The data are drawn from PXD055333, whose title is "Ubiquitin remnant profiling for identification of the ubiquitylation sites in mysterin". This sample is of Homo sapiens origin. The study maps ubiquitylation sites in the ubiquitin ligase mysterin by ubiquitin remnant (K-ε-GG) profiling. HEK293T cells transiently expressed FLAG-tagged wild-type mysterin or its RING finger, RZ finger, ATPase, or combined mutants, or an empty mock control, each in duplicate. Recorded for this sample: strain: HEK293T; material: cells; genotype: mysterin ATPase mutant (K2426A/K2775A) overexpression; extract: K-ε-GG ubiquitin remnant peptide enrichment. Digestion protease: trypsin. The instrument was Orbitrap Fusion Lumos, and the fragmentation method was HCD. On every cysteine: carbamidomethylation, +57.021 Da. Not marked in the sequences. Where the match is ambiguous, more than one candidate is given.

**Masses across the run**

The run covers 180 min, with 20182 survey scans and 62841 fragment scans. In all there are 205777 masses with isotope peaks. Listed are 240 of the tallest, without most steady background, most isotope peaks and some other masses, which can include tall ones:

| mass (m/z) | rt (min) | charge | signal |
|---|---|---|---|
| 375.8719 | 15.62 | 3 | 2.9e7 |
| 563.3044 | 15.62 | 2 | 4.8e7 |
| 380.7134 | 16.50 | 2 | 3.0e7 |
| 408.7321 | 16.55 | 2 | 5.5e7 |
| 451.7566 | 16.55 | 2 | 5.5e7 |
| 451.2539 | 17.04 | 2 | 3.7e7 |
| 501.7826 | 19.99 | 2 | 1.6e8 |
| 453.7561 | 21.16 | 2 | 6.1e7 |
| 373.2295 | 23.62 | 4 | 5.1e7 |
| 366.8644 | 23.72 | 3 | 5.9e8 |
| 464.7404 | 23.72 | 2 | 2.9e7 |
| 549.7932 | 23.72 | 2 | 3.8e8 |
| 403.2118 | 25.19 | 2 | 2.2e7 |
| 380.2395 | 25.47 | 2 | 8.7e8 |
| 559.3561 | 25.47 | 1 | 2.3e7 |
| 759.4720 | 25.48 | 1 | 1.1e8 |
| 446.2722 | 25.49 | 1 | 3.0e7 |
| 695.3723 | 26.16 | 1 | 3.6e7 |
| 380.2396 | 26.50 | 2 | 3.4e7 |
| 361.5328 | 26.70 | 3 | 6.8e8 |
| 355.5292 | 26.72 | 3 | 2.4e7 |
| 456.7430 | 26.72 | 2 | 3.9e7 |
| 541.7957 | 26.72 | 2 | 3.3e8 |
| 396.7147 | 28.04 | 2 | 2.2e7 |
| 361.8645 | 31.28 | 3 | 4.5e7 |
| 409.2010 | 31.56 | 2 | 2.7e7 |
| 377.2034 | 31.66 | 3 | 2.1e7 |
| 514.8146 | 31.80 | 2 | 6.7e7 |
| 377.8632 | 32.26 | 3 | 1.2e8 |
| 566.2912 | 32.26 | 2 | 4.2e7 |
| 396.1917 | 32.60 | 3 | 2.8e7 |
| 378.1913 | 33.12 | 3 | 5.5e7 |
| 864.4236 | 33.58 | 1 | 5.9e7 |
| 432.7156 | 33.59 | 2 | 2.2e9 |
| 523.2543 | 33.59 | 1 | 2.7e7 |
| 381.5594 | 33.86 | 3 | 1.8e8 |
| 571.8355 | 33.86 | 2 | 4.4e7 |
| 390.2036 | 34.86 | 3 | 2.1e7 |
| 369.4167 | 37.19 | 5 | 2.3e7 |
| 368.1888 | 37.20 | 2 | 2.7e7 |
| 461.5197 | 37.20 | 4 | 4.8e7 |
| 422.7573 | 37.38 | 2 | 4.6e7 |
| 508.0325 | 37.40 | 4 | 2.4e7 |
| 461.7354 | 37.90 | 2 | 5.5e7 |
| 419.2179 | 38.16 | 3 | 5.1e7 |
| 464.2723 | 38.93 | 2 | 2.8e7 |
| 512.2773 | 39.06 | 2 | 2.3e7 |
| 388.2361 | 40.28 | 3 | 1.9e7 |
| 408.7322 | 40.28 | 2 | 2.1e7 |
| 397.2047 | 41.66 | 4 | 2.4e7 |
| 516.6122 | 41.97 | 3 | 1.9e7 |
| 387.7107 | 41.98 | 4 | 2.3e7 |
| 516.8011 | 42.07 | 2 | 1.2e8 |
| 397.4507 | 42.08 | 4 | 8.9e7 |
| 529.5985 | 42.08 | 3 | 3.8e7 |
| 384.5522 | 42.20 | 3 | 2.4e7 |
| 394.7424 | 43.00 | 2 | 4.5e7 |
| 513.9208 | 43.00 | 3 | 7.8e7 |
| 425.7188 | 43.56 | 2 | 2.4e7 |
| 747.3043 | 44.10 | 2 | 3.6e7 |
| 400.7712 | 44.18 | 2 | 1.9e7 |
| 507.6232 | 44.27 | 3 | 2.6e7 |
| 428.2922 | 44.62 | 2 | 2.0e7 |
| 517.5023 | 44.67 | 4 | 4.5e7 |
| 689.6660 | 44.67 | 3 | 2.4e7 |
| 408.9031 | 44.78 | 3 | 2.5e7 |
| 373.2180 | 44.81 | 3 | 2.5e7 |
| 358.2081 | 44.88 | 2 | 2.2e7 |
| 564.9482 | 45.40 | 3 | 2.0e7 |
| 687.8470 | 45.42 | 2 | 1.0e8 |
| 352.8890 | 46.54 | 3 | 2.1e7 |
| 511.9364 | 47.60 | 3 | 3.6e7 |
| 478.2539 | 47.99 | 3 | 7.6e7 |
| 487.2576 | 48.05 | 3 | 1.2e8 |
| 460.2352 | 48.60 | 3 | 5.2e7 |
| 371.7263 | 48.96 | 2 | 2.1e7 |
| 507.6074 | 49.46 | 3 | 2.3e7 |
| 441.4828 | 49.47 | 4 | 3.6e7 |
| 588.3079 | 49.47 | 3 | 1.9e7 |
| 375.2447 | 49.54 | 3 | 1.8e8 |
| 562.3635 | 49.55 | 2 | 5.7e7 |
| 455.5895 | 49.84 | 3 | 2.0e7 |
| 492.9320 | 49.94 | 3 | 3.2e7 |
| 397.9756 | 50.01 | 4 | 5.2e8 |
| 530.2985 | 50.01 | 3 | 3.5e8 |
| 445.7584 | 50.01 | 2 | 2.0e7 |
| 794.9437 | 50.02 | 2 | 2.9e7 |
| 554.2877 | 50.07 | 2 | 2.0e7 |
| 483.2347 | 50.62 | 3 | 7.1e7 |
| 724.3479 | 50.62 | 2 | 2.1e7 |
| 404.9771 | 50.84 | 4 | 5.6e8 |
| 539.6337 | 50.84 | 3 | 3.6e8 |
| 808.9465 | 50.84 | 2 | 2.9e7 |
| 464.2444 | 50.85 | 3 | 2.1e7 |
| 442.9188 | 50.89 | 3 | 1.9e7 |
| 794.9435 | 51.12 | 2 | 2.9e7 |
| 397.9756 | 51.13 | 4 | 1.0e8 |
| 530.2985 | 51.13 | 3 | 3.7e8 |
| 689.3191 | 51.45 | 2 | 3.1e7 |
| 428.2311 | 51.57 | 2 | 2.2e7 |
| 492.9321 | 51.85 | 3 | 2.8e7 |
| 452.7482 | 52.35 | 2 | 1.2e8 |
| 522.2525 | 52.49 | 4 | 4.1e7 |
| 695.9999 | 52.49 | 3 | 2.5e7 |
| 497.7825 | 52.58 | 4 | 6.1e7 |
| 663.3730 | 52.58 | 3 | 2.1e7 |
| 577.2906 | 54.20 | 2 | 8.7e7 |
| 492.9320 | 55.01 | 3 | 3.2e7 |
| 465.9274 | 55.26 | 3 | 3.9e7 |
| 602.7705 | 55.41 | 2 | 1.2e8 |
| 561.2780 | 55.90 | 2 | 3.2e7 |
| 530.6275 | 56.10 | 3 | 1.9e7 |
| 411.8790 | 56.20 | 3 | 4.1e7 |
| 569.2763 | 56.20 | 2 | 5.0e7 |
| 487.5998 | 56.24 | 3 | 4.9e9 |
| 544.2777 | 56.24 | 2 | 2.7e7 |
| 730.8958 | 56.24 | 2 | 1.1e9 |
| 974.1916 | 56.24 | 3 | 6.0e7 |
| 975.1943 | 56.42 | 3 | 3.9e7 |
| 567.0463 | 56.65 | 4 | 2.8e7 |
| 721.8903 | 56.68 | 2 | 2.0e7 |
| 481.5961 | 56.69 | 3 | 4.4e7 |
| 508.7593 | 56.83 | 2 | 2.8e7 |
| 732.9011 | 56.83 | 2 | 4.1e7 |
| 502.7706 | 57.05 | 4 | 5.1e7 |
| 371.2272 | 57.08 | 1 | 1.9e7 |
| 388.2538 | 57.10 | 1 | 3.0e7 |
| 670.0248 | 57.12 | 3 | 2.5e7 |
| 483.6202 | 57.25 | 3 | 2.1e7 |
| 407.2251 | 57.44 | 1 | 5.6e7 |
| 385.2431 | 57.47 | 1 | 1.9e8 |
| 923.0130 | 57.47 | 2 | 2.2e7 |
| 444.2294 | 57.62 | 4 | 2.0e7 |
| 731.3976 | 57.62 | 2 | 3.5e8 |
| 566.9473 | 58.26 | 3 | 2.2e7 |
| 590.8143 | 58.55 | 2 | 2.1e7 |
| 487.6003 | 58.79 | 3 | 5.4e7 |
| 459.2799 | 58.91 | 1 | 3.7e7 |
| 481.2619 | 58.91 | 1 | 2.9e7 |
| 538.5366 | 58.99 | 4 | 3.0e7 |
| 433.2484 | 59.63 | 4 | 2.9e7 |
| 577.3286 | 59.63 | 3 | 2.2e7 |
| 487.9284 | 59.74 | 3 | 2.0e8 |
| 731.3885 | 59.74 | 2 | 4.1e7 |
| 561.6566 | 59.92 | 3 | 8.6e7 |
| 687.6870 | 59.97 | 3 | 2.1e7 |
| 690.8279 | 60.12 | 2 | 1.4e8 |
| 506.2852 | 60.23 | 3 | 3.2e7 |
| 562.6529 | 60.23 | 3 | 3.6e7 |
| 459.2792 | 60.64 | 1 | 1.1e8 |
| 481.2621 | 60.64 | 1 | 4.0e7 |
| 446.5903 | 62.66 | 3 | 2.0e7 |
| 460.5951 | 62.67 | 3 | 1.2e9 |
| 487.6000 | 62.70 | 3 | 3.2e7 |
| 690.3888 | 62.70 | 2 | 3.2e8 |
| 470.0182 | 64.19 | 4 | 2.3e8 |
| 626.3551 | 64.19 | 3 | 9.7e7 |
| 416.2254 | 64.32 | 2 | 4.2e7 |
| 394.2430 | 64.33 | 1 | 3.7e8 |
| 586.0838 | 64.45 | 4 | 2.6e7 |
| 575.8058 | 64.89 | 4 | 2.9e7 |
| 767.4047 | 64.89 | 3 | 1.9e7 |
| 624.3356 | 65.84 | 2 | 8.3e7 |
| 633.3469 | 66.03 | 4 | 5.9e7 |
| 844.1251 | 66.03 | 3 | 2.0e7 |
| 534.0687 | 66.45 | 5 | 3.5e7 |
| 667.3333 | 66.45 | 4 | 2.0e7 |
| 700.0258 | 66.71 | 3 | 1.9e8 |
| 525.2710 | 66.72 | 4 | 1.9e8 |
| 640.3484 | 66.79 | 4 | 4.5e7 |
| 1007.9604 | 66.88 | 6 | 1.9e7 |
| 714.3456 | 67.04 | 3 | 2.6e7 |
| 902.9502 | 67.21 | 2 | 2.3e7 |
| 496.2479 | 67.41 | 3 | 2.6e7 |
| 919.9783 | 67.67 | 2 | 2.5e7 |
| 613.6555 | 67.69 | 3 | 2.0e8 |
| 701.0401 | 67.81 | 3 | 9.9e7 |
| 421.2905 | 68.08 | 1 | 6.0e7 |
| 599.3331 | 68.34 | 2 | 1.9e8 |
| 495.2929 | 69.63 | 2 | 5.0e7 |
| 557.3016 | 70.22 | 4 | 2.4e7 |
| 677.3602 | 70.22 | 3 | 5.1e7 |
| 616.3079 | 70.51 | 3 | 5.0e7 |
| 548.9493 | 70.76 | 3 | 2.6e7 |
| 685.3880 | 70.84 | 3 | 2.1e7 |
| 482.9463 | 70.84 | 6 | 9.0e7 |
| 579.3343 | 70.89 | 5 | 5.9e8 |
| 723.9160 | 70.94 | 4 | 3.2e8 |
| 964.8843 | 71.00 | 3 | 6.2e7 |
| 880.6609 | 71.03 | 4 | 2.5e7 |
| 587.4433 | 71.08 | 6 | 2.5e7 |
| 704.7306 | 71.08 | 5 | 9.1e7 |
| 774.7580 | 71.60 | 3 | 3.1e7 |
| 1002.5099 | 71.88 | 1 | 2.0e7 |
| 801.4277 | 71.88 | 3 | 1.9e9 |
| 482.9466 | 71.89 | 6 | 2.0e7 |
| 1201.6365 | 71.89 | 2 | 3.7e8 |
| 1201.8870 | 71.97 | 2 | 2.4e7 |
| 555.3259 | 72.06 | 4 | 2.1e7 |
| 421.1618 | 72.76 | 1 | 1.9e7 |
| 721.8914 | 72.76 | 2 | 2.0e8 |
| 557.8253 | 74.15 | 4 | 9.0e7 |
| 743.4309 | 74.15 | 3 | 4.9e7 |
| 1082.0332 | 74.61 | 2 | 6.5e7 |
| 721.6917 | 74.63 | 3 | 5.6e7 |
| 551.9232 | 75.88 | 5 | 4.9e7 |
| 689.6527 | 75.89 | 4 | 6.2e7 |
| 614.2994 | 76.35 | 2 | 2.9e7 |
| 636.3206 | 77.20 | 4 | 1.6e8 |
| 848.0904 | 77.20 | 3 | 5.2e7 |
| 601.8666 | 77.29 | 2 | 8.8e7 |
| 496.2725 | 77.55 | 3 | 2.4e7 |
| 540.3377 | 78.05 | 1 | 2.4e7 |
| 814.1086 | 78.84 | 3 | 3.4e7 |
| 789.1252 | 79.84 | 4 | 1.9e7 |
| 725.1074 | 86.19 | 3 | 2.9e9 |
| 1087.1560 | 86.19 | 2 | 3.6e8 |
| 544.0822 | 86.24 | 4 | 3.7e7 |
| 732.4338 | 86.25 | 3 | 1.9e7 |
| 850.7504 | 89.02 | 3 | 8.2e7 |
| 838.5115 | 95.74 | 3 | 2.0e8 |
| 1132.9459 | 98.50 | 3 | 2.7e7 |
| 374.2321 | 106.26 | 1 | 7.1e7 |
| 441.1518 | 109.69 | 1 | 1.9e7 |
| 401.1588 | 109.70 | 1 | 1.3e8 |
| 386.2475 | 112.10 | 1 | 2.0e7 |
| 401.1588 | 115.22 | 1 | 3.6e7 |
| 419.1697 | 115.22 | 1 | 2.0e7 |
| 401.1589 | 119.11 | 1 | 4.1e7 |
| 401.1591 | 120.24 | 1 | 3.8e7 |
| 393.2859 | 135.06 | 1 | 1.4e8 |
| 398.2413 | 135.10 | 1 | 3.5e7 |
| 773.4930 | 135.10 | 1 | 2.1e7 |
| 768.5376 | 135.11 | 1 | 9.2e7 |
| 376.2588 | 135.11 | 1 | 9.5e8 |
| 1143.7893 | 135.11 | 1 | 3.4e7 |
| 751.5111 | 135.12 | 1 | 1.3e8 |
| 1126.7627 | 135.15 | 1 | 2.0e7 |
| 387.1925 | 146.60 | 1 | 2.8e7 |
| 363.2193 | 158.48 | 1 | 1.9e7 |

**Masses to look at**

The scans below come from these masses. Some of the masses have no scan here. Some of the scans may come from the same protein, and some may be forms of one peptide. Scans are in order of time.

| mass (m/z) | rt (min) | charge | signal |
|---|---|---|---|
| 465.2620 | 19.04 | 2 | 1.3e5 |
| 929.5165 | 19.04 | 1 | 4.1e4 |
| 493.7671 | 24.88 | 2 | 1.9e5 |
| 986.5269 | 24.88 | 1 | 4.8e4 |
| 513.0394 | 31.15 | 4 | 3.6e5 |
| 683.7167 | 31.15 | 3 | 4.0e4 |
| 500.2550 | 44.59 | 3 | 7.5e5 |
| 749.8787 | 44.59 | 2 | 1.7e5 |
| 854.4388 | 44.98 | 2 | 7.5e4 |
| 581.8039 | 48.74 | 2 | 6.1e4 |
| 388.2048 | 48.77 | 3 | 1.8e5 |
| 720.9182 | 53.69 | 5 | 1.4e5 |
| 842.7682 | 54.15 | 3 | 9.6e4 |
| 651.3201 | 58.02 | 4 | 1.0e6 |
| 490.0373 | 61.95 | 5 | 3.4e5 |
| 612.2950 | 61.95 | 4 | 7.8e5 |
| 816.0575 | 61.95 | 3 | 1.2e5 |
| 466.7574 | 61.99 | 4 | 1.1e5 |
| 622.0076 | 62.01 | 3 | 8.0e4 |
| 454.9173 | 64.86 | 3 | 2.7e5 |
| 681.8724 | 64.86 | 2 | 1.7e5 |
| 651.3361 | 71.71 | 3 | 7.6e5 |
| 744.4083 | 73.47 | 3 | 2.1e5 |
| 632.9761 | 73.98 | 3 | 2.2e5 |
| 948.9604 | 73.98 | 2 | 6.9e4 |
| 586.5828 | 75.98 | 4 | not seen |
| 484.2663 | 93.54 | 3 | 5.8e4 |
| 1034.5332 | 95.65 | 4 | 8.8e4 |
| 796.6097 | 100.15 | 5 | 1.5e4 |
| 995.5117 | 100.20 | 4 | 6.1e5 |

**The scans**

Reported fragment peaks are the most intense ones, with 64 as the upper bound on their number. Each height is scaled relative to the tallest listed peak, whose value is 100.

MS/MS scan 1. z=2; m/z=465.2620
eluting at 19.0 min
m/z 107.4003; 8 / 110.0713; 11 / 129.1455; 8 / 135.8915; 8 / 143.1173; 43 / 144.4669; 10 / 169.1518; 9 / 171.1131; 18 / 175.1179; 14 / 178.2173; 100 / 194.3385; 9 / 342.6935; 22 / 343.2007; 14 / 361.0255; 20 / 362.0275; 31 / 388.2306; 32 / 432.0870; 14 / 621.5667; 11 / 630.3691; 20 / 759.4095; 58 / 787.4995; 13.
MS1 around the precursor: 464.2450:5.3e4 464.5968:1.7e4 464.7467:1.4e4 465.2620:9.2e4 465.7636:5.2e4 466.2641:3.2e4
Best candidate: AVEK[+114.0429]AAAR
Posterior probability: 99%
From: Death domain-associated protein 6 (DAXX, Q9UER7)
Assignments: 759.4095 y6, 143.1173 a2, 388.2306 y4, 630.3691 y5, 171.1131 b2, 175.1179 y1

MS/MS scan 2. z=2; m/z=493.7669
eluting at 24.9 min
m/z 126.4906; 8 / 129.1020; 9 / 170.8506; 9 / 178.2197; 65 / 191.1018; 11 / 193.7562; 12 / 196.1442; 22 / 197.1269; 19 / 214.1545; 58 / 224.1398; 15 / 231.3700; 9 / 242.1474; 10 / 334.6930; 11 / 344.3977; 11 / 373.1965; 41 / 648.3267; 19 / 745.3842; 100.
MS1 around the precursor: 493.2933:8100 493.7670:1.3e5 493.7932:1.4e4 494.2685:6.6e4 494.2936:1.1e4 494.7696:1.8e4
Best candidate: QLPSDGK[+114.0429]K
Posterior probability: 85%
Next best: none of these (15%)
From: ATP-binding cassette sub-family C member 4 (ABCC4, O15439)
Assignments: 745.3842 y6, 214.1545 a2, 373.1965 y6^2+, 648.3267 y5, 224.1398 b2-H2O, 242.1474 b2, 129.1020 y1-H2O

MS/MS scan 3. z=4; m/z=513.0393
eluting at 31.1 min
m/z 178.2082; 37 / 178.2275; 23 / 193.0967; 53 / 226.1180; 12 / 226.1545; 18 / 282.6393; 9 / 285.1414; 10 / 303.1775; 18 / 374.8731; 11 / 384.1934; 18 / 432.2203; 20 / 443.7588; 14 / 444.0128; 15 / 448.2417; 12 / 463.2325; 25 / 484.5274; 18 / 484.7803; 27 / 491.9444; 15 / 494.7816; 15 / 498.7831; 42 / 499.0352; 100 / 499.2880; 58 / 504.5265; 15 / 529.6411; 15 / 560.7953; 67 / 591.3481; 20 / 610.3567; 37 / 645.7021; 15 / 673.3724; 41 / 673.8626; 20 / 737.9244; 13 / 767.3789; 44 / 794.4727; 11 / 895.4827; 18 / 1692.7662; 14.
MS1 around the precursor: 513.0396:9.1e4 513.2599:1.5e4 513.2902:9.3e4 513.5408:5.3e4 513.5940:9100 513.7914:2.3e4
Best candidate: GYK[+114.0429]IKPKPQKPTHEQR
Posterior probability: 90%
Next best: GYKIK[+114.0429]PKPQKPTHEQR (10%)
From: Insulin receptor substrate 4 (IRS4, O14654)
Assignments for the first candidate: 560.7953 y9^2+, 193.0967 a2, 767.3789 y6, 498.7831 y15^4+, 673.3724 y11^2+, 610.3567 y14^3+, 463.2325 b3, 432.2203 y3, 384.1934 y6^2+, 895.4827 y7, 226.1545 int. KP, 303.1775 y2, 491.9444 y12^3+, 529.6411 y13^3+, 448.2417 y7^2+, 226.1180 int. PQ, 285.1414 y4^2+

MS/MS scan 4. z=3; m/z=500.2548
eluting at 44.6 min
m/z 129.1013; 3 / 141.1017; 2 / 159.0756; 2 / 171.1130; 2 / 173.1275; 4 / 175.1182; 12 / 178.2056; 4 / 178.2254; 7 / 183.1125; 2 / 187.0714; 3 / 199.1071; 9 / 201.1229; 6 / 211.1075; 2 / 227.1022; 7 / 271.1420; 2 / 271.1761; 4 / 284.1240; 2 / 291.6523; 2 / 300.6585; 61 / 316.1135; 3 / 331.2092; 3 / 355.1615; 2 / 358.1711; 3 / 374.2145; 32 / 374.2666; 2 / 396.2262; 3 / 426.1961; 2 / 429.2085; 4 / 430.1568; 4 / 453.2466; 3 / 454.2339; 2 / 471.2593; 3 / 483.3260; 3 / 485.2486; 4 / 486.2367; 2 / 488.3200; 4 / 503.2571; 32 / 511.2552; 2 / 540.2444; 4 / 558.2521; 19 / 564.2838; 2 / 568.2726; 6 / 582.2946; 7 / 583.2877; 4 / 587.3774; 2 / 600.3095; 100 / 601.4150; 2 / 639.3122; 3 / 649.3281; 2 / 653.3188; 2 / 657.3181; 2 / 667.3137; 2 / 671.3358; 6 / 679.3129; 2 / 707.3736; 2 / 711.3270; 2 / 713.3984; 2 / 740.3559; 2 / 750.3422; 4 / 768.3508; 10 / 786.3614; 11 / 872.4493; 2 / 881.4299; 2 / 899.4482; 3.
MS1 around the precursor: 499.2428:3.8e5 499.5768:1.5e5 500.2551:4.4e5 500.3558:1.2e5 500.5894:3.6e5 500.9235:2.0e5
Best candidate: EVK[+114.0429]DAEIPEGAAR
Posterior probability: 99%
From: Insulin receptor substrate 4 (IRS4, O14654)
Assignments: 600.3095 y6, 300.6585 y6^2+, 374.2145 y4, 503.2571 y5, 558.2521 int. K[+114.0429]DAE, 175.1182 y1, 786.3614 b6, 768.3508 b6-H2O, 199.1071 int. PE-CO, 582.2946 y6-H2O, 227.1022 int. PE, 568.2726 b4-H2O, 201.1229 a2, 583.2877 y6-NH3, 429.2085 int. K[+114.0429]DA, 485.2486 y5-H2O, 453.2466 b3-H2O, 899.4482 b7, 358.1711 int. K[+114.0429]D, 639.3122 b5-H2O, 471.2593 b3, 316.1135 int. DAE, 187.0714 int. DA, 355.1615 int. PEGA, 657.3181 b5, 454.2339 b3-NH3, 426.1961 int. PEGAA, 291.6523 y6-H2O^2+, 284.1240 int. PEG, 211.1075 b2-H2O, 881.4299 b7-H2O, 159.0756 int. DA-CO, 713.3984 y7, 486.2367 y5-NH3

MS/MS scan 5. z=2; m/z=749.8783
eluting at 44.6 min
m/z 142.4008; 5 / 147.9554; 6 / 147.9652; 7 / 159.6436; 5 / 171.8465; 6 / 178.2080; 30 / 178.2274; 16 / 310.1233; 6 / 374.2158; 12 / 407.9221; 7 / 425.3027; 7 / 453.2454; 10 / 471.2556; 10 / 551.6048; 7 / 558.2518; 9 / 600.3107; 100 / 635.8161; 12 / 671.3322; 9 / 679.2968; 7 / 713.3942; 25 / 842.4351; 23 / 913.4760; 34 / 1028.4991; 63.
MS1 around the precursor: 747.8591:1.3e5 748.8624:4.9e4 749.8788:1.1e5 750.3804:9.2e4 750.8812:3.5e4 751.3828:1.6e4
Same neutral mass as scan 4, in a different charge state and at about the same time. Recurring here: scan 4's b3, y4, y6 and y7.
Best candidate: EVK[+114.0429]DAEIPEGAAR
Posterior probability: 99%
From: Insulin receptor substrate 4 (IRS4, O14654)
Assignments: 600.3107 y6, 1028.4991 y10, 913.4760 y9, 713.3942 y7, 842.4351 y8, 635.8161 y11^2+, 374.2158 y4, 453.2454 b3-H2O, 471.2556 b3, 558.2518 int. K[+114.0429]DAE

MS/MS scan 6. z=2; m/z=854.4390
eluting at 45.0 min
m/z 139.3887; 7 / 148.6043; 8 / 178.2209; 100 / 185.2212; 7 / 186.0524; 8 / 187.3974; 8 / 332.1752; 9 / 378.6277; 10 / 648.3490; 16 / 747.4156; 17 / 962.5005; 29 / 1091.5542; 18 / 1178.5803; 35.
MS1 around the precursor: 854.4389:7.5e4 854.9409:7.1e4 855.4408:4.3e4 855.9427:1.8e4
Best candidate: VTSK[+114.0429]SESQVTMLQR
Posterior probability: 90%
From: Cationic amino acid transporter 2 (SLC7A2, P52569)
Assignments: 1178.5803 y10, 962.5005 y8, 1091.5542 y9, 747.4156 y6, 648.3490 y5

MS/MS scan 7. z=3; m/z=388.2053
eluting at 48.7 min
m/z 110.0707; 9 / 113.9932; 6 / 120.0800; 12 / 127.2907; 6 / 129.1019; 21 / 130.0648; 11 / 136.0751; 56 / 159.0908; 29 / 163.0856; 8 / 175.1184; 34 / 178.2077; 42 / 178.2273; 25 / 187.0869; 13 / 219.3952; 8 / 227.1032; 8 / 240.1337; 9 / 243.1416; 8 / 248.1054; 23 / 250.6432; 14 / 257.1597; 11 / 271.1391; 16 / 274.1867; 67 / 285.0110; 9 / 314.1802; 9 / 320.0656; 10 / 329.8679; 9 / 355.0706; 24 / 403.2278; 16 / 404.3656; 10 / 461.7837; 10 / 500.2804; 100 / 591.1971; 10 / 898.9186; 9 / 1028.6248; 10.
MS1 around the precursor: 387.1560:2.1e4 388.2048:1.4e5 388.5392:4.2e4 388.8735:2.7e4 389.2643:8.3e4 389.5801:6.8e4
Best candidate: AK[+114.0429]WYPEVR
Posterior probability: 99%
From: Ras-related C3 botulinum toxin substrate 1 (RAC1, P63000) (or a close relative)
Assignments: 500.2804 y4, 274.1867 y2, 136.0751 imm Y, 175.1184 y1, 159.0908 imm W, 403.2278 y3, 250.6432 y4^2+, 257.1597 y2-NH3, 314.1802 b2, 227.1032 int. PE

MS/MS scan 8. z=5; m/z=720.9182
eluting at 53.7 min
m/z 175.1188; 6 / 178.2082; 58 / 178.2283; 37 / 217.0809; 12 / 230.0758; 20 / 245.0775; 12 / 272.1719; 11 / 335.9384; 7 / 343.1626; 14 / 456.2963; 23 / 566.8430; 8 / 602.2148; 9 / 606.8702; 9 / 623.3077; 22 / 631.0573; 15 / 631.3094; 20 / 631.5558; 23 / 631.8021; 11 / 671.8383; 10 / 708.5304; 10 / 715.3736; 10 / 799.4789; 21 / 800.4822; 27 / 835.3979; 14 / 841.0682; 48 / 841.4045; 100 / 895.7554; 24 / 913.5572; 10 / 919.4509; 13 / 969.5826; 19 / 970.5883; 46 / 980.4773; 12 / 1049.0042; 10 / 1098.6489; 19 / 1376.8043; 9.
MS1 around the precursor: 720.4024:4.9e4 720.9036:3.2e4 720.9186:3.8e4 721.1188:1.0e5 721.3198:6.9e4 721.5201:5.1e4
Best candidate: DENNEEDAYPDNVHAAAEEK[+114.0429]SAIQANDHHPR
Posterior probability: 60%
Next best: none of these (40%)
From: Cationic amino acid transporter 2 (SLC7A2, P52569), if the peptide is right
Assignments: 841.4045 y22^3+ iso1, 841.0682 y22^3+, 623.3077 y11^2+, 217.0809 a2, 245.0775 b2, 272.1719 y2, 175.1188 y1

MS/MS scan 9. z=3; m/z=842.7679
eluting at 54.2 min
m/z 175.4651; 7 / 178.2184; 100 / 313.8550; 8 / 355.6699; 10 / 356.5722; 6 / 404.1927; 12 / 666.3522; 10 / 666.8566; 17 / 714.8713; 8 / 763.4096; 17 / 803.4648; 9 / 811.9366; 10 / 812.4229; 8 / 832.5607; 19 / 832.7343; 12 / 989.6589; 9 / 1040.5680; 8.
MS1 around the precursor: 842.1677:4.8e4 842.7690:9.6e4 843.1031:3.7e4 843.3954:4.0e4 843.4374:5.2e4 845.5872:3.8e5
Best candidate: QQQMPPPPPPPPPPPPAGGTGGK[+114.0429]GK
Posterior probability: 35%
Next best: QQQMPPPPPPPPPPPPAGGTGGKGK[+114.0429] (25%); none of these (40%)
From: Insulin receptor substrate 4 (IRS4, O14654), if the peptide is right
Assignments for the first candidate: 763.4096 y16^2+, 811.9366 y17^2+, 666.3522 y14^2+, 714.8713 y15^2+, 1040.5680 y11

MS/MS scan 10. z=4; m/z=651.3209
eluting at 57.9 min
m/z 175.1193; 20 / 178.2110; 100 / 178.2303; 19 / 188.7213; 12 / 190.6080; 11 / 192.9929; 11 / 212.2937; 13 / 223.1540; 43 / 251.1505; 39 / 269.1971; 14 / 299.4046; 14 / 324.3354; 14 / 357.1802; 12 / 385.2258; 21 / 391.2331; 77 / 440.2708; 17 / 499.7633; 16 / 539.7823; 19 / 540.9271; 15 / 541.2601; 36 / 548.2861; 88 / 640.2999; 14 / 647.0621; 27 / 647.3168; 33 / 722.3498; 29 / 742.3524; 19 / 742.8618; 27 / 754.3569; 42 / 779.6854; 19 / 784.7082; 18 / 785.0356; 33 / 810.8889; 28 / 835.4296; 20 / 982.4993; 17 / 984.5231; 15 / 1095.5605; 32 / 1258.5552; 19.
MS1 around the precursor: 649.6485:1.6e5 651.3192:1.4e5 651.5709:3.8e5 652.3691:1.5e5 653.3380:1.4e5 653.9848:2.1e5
Best candidate: HLNEIDLFHCIDPNDSK[+114.0429]HKR
Posterior probability: 95%
From: Prostaglandin E synthase 3 (PTGES3, Q15185)
Assignments: 548.2861 y8^2+, 223.1540 a2, 754.3569 b12^2+, 251.1505 b2, 785.0356 y18^3+ iso1, 647.3168 parent-NH3^4+ iso1, 1095.5605 y8, 722.3498 b6, 810.8889 y12^2+, 647.0621 parent-NH3^4+, 385.2258 y5^2+, 175.1193 y1, 835.4296 b7, 742.3524 y11^2+, 784.7082 y18^3+, 440.2708 y3, 982.4993 b8, 499.7633 y7^2+, 540.9271 y12^3+, 640.2999 b10^2+, 357.1802 int. LNE

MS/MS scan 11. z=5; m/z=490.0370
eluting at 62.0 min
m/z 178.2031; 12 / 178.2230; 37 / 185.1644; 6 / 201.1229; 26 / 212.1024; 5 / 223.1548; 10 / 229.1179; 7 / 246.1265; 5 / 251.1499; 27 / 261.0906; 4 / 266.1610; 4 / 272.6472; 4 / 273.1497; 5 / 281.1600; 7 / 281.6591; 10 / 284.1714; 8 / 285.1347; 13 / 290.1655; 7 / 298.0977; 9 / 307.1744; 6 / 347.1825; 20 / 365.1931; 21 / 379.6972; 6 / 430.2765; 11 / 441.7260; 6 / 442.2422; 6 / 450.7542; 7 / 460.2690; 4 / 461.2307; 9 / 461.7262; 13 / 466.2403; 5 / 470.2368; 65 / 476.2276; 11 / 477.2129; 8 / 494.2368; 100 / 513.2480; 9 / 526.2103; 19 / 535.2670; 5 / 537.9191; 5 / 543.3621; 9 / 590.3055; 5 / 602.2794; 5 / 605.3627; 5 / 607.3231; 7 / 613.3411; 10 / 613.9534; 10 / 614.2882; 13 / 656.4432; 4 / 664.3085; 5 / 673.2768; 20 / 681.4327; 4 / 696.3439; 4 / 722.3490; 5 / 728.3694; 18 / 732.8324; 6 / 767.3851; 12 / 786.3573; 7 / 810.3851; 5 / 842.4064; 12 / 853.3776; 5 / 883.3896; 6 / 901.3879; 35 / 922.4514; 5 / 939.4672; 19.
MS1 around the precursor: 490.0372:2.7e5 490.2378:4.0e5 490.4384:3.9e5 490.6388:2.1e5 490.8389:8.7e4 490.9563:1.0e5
Compared with scan 10, the neutral mass is about 156.11 Da lighter. Recurring here: scan 10's b2 and b6. Moved by the same mass, divided by the ion's charge: scan 10's y3 to 284.1714 (y2 here), y5^2+ to 307.1744 (y4^2+ here), y8 to 939.4672 (y7 here), y8^2+ to 470.2368 (y7^2+ here), y11^2+ to 664.3085 (y10^2+ here).
Best candidate: HLNEIDLFHCIDPNDSK[+114.0429]HK
Posterior probability: 99%
From: Prostaglandin E synthase 3 (PTGES3, Q15185)
Assignments: 494.2368 b4, 470.2368 y7^2+, 251.1499 b2, 201.1229 int. ID-CO, 365.1931 b3, 347.1825 b3-H2O, 939.4672 y7, 526.2103 int. HCID, 728.3694 y5, 285.1347 int. FH, 614.2882 y14^3+ iso1, 461.7262 y7-NH3^2+, 842.4064 y6, 476.2276 b4-H2O, 613.3411 y4, 613.9534 y14^3+, 223.1548 a2, 513.2480 int. DLFH, 298.0977 int. HC, 461.2307 y7-H2O^2+, 284.1714 y2, 477.2129 b4-NH3, 607.3231 b5, 229.1179 int. ID, 732.8324 y11^2+, 307.1744 y4^2+, 466.2403 a4, 537.9191 y12^3+, 664.3085 y10^2+, 212.1024 int. PN, 722.3490 b6, 266.1610 y2-H2O

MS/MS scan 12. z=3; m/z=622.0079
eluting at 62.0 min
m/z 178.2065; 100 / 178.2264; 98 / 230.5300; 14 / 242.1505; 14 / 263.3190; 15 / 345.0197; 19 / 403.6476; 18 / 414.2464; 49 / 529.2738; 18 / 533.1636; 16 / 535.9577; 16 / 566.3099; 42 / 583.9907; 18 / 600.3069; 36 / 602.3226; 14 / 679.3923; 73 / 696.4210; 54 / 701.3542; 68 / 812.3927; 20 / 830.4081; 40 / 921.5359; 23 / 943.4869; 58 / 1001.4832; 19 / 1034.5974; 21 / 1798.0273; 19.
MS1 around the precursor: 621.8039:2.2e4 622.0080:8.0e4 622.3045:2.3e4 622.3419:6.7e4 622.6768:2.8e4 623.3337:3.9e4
Best candidate: RYFVLK[+114.0429]LETADAPAR
Posterior probability: 99%
From: Insulin receptor substrate 4 (IRS4, O14654)
Assignments: 679.3923 b5, 701.3542 y7, 943.4869 y9, 414.2464 y4, 566.3099 b4, 830.4081 y8, 600.3069 y6, 921.5359 b6, 1034.5974 b7, 812.3927 y8-H2O, 529.2738 y5

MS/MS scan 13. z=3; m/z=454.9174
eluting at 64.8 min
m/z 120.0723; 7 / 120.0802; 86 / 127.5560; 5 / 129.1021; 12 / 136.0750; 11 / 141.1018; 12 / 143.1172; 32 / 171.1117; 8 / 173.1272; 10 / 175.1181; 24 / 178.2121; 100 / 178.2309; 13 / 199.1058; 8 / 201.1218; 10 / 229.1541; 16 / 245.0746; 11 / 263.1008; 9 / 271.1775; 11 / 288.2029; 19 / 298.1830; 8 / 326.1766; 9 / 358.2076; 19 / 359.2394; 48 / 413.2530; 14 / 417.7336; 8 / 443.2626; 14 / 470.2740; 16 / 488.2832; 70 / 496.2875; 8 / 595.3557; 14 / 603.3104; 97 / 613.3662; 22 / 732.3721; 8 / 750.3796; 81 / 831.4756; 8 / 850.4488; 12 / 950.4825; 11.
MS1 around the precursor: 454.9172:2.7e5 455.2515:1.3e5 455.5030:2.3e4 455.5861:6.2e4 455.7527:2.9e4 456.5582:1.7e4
Best candidate: GLK[+114.0429]TVFDEAIR
Posterior probability: 99%
From: Ras-related C3 botulinum toxin substrate 1 (RAC1, P63000) (or a close relative)
Assignments: 603.3104 y5, 120.0802 imm F, 750.3796 y6, 488.2832 y4, 359.2394 y3, 143.1172 a2, 175.1181 y1, 613.3662 b5, 288.2029 y2, 470.2740 y4-H2O, 413.2530 b3, 595.3557 b5-H2O, 443.2626 int. K[+114.0429]TV, 950.4825 y8, 271.1775 y2-NH3, 245.0746 int. DE, 173.1272 int. TV-CO, 201.1218 int. TV, 263.1008 int. FD, 732.3721 y6-H2O, 171.1117 b2, 496.2875 b4-H2O, 298.1830 b5-H2O^2+

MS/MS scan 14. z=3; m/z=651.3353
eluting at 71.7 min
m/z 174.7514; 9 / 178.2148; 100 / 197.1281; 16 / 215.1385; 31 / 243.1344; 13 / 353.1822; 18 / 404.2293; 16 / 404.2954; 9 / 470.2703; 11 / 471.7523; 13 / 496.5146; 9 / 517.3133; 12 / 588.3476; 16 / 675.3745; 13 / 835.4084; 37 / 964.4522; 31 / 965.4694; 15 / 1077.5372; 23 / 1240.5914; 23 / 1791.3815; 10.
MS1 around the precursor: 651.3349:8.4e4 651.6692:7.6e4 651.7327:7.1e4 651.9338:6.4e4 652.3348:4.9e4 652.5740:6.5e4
Best candidate: EIGAVK[+114.0429]YLECSALTQR
Posterior probability: 99%
From: Ras-related C3 botulinum toxin substrate 1 (RAC1, P63000)
Assignments: 835.4084 y7, 964.4522 y8, 215.1385 a2, 1240.5914 y10, 1077.5372 y9, 353.1822 b4-H2O, 588.3476 y5, 404.2293 y3, 243.1344 b2, 675.3745 y6, 517.3133 y4, 470.2703 b5

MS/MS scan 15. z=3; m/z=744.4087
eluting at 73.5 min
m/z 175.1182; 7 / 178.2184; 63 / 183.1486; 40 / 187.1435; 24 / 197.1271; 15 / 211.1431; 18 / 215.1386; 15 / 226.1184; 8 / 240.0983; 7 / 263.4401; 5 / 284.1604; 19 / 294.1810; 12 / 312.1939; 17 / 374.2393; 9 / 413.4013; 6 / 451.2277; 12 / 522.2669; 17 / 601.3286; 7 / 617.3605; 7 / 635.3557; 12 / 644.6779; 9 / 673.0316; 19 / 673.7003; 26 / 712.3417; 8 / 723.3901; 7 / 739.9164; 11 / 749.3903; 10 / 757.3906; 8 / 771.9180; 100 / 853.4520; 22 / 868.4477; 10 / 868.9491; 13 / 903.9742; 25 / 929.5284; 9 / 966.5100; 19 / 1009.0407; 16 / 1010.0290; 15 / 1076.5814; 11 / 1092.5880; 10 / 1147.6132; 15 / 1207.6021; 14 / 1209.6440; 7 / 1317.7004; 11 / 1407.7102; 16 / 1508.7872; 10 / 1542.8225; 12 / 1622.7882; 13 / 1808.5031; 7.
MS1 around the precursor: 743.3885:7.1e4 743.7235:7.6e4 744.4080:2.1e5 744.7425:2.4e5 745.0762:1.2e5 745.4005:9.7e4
Best candidate: LTPITYPQGLAM[+15.9949]AK[+114.0429]EIGAVK
Posterior probability: 85%
Next best: LTPITYPQGLAM[+15.9949]AKEIGAVK[+114.0429] (15%)
From: Ras-related C3 botulinum toxin substrate 1 (RAC1, P63000)
Assignments for the first candidate: 771.9180 y14^2+, 183.1486 int. PI-CO, 903.9742 y16^2+, 187.1435 a2, 853.4520 y15^2+, 673.0316 y18^3+, 211.1431 int. PI, 312.1939 b3, 1009.0407 y18^2+, 215.1386 b2, 197.1271 b2-H2O, 1147.6132 y10, 294.1810 b3-H2O, 1542.8225 y14, 1317.7004 y12, 739.9164 y14-CH4SO^2+, 1076.5814 y9, 929.5284 y8, 374.2393 y4, 226.1184 int. PQ, 723.3901 y13^2+

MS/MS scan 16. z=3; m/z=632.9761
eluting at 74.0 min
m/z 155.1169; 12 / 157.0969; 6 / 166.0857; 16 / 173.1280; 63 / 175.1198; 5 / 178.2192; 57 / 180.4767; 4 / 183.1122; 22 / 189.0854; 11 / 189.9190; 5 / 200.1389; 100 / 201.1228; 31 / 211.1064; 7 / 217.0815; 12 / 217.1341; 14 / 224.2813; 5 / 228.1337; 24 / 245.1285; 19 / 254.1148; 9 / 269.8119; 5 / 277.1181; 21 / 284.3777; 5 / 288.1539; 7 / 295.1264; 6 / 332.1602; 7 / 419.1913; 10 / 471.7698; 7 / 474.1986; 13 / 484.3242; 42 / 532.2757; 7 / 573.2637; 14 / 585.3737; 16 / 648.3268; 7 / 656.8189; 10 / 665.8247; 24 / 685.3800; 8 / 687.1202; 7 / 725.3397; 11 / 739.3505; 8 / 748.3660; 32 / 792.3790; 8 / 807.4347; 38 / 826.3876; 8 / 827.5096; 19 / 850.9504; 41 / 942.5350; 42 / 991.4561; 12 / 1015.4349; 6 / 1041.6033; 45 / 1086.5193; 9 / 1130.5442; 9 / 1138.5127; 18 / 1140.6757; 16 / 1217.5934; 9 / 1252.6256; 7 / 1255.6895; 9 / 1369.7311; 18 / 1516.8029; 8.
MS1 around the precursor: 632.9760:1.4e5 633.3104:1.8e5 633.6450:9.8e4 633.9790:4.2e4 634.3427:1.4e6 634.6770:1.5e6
Best candidate: NLSSPFIFHEK[+114.0429]TSEF
Posterior probability: 99%
From: Cationic amino acid transporter 2 (SLC7A2, P52569)
Assignments: 200.1389 a2, 748.3660 y11^2+, 228.1337 b2, 277.1181 y2-H2O, 1138.5127 y8, 166.0857 y1, 991.4561 y7, 725.3397 y5, 419.1913 y6-NH3^2+, 826.3876 y13-H2O^2+, 739.3505 y11-H2O^2+, 288.1539 int. LSS, 211.1064 b2-NH3, 332.1602 int. SPF, 295.1264 y2

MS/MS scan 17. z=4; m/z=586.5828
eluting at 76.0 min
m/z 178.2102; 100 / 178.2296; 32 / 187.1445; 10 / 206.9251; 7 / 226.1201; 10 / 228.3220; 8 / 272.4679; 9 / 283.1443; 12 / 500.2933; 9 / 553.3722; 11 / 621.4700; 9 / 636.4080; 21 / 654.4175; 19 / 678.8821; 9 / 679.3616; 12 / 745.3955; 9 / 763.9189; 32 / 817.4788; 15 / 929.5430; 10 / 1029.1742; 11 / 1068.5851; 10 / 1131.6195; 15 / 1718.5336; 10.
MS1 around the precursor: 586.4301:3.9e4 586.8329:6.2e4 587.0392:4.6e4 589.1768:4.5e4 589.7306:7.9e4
Best candidate: KLTPITYPQGLAMAK[+114.0429]EIGAVK
Posterior probability: 90%
From: Ras-related C3 botulinum toxin substrate 1 (RAC1, P63000)
Assignments: 763.9189 y14^2+, 636.4080 b6-H2O, 654.4175 b6, 1131.6195 y10, 817.4788 b7, 553.3722 b5, 929.5430 y8

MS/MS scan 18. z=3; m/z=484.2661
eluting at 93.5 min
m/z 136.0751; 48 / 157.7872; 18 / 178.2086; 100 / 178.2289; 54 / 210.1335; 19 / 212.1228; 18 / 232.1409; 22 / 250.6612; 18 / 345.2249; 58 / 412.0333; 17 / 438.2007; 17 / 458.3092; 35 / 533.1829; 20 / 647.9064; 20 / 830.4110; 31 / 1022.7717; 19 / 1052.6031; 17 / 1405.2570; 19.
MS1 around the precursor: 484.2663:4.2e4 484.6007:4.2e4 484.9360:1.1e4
Best candidate: LFHIDFGYILGR
Posterior probability: 90%
From: Phosphatidylinositol 3-kinase catalytic subunit type 3 (PIK3C3, Q8NEB9)
Assignments: 345.2249 y3, 136.0751 imm Y, 458.3092 y4, 830.4110 b7, 232.1409 y2

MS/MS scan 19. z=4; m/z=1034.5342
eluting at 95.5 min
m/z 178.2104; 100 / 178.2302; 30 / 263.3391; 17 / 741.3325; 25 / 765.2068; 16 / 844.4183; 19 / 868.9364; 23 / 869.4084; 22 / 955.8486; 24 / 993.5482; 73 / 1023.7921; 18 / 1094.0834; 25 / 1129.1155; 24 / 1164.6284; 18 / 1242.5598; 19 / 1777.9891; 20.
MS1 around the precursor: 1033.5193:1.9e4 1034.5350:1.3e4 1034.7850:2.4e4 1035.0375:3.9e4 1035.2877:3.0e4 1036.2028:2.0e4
Best candidate: RCGTLGAQPDGEPAALAAAAAAEPPFYK[+114.0429]DVWQVIVKPR
Posterior probability: 45%
Next best: RCGTLGAQPDGEPAALAAAAAAEPPFYKDVWQVIVK[+114.0429]PR (15%); none of these (40%)
From: Insulin receptor substrate 4 (IRS4, O14654), if the peptide is right
Assignments for the first candidate: 993.5482 y15^2+, 741.3325 b15^2+, 1129.1155 y18^2+, 868.9364 b18^2+, 844.4183 b8, 1242.5598 b12, 1164.6284 y19^2+

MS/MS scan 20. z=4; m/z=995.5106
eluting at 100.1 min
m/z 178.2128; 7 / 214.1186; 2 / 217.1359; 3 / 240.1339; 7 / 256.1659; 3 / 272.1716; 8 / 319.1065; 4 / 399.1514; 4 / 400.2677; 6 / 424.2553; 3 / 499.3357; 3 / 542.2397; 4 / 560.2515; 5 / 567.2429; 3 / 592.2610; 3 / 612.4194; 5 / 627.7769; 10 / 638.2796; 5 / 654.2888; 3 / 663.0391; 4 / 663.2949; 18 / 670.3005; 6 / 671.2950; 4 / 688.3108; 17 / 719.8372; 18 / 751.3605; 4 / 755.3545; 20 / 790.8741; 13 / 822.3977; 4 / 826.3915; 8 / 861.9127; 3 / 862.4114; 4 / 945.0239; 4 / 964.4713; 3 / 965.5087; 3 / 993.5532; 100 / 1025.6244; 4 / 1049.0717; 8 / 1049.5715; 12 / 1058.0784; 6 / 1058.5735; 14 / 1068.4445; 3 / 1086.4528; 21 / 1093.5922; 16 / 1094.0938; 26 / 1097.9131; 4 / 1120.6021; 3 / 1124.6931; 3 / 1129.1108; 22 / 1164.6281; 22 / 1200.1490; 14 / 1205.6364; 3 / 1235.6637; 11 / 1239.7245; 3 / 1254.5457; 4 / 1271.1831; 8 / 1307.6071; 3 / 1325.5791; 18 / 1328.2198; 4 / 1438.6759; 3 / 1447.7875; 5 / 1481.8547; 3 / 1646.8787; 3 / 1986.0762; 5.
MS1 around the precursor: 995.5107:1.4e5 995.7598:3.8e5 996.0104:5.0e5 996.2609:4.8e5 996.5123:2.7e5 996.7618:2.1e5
Best candidate: CGTLGAQPDGEPAALAAAAAAEPPFYK[+114.0429]DVWQVIVKPR
Posterior probability: 99%
From: Insulin receptor substrate 4 (IRS4, O14654)
Assignments: 993.5532 y15^2+, 1094.0938 y17^2+ iso1, 1164.6281 y19^2+, 1129.1108 y18^2+, 1086.4528 b11, 1325.5791 b14, 688.3108 b7, 1093.5922 y17^2+, 1200.1490 y20^2+, 1058.5735 y16^2+ iso1, 1049.5715 y16-NH3^2+, 1235.6637 y21^2+, 1049.0717 y16-H2O^2+, 1271.1831 y22^2+, 272.1716 y2, 240.1339 int. PAA, 400.2677 y3, 1058.0784 y16^2+, 670.3005 b7-H2O, 560.2515 b6, 612.4194 y5, 1986.0762 y15, 945.0239 y14^2+, 862.4114 int. PPFYK[+114.0429]D, 399.1514 int. PDGE, 1097.9131 y30^3+, 319.1065 b3, 542.2397 b6-H2O, 1254.5457 b13, 1025.6244 y8, 1124.6931 y9, 1239.7245 y10, 256.1659 int. AAL, 1068.4445 b11-H2O, 499.3357 y4, 1481.8547 y11, 1438.6759 b15, 424.2553 int. PAALA, 1120.6021 y18-NH3^2+, 567.2429 int. PDGEPA, 214.1186 int. AAA

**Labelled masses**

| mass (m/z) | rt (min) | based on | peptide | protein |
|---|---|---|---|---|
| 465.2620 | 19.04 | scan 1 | AVEK[+114.0429]AAAR | DAXX |
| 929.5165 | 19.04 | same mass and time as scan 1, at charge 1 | AVEK[+114.0429]AAAR | DAXX |
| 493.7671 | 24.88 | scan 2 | QLPSDGK[+114.0429]K | ABCC4 |
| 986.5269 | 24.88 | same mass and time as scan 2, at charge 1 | QLPSDGK[+114.0429]K | ABCC4 |
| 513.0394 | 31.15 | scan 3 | GYK[+114.0429]IKPKPQKPTHEQR (site uncertain) | IRS4 |
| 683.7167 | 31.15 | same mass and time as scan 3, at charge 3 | GYK[+114.0429]IKPKPQKPTHEQR (site uncertain) | IRS4 |
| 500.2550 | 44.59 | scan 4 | EVK[+114.0429]DAEIPEGAAR | IRS4 |
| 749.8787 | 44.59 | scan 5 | EVK[+114.0429]DAEIPEGAAR | IRS4 |
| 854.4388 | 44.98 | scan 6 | VTSK[+114.0429]SESQVTMLQR | SLC7A2 |
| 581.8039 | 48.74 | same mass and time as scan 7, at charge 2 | AK[+114.0429]WYPEVR | RAC1 (or a close relative) |
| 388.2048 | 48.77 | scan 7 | AK[+114.0429]WYPEVR | RAC1 (or a close relative) |
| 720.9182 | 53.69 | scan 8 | DENNEEDAYPDNVHAAAEEK[+114.0429]SAIQANDHHPR (uncertain) | SLC7A2, if the peptide is right |
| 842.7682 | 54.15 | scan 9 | QQQMPPPPPPPPPPPPAGGTGGK[+114.0429]GK (only a guess) | IRS4, if the peptide is right |
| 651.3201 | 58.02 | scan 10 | HLNEIDLFHCIDPNDSK[+114.0429]HKR | PTGES3 |
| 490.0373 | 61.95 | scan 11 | HLNEIDLFHCIDPNDSK[+114.0429]HK | PTGES3 |
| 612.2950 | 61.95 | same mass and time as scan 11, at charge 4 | HLNEIDLFHCIDPNDSK[+114.0429]HK | PTGES3 |
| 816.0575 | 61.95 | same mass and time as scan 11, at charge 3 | HLNEIDLFHCIDPNDSK[+114.0429]HK | PTGES3 |
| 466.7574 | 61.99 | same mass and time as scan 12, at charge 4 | RYFVLK[+114.0429]LETADAPAR | IRS4 |
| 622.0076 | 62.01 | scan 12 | RYFVLK[+114.0429]LETADAPAR | IRS4 |
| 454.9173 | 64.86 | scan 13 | GLK[+114.0429]TVFDEAIR | RAC1 (or a close relative) |
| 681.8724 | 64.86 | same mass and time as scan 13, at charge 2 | GLK[+114.0429]TVFDEAIR | RAC1 (or a close relative) |
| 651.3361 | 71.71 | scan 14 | EIGAVK[+114.0429]YLECSALTQR | RAC1 |
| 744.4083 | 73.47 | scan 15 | LTPITYPQGLAM[+15.9949]AK[+114.0429]EIGAVK (site uncertain) | RAC1 |
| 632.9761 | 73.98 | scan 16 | NLSSPFIFHEK[+114.0429]TSEF | SLC7A2 |
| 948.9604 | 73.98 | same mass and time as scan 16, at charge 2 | NLSSPFIFHEK[+114.0429]TSEF | SLC7A2 |
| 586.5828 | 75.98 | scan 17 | KLTPITYPQGLAMAK[+114.0429]EIGAVK | RAC1 |
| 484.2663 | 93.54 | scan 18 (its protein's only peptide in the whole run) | LFHIDFGYILGR | PIK3C3 (rests on one peptide) |
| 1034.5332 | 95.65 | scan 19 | RCGTLGAQPDGEPAALAAAAAAEPPFYK[+114.0429]DVWQVIVKPR (only a guess) | IRS4, if the peptide is right |
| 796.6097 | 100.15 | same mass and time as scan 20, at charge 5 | CGTLGAQPDGEPAALAAAAAAEPPFYK[+114.0429]DVWQVIVKPR | IRS4 |
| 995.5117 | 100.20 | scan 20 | CGTLGAQPDGEPAALAAAAAAEPPFYK[+114.0429]DVWQVIVKPR | IRS4 |

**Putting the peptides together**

- Scans 3, 4, 5, 12 and 20: 4 peptides of Insulin receptor substrate 4 (IRS4, O14654). These scans cover residues 94-108, 206-242, 672-684 and 898-913 of its 1257 residues. Scans 9 and 19 may belong here too.
- Scans 6 and 16: 2 peptides of Cationic amino acid transporter 2 (SLC7A2, P52569). These scans cover residues 458-471 and 644-658 of its 658 residues. Scan 8 may belong here too.
- Scans 7, 13, 14, 15 and 17: 5 peptides of Ras-related C3 botulinum toxin substrate 1 (RAC1, P63000). These scans cover residues 95-102 and 133-174 of its 192 residues. 2 of the peptides could also come from a close relative.
- Scans 10 and 11: 2 peptides of Prostaglandin E synthase 3 (PTGES3, Q15185). These scans cover residues 49-68 of its 160 residues.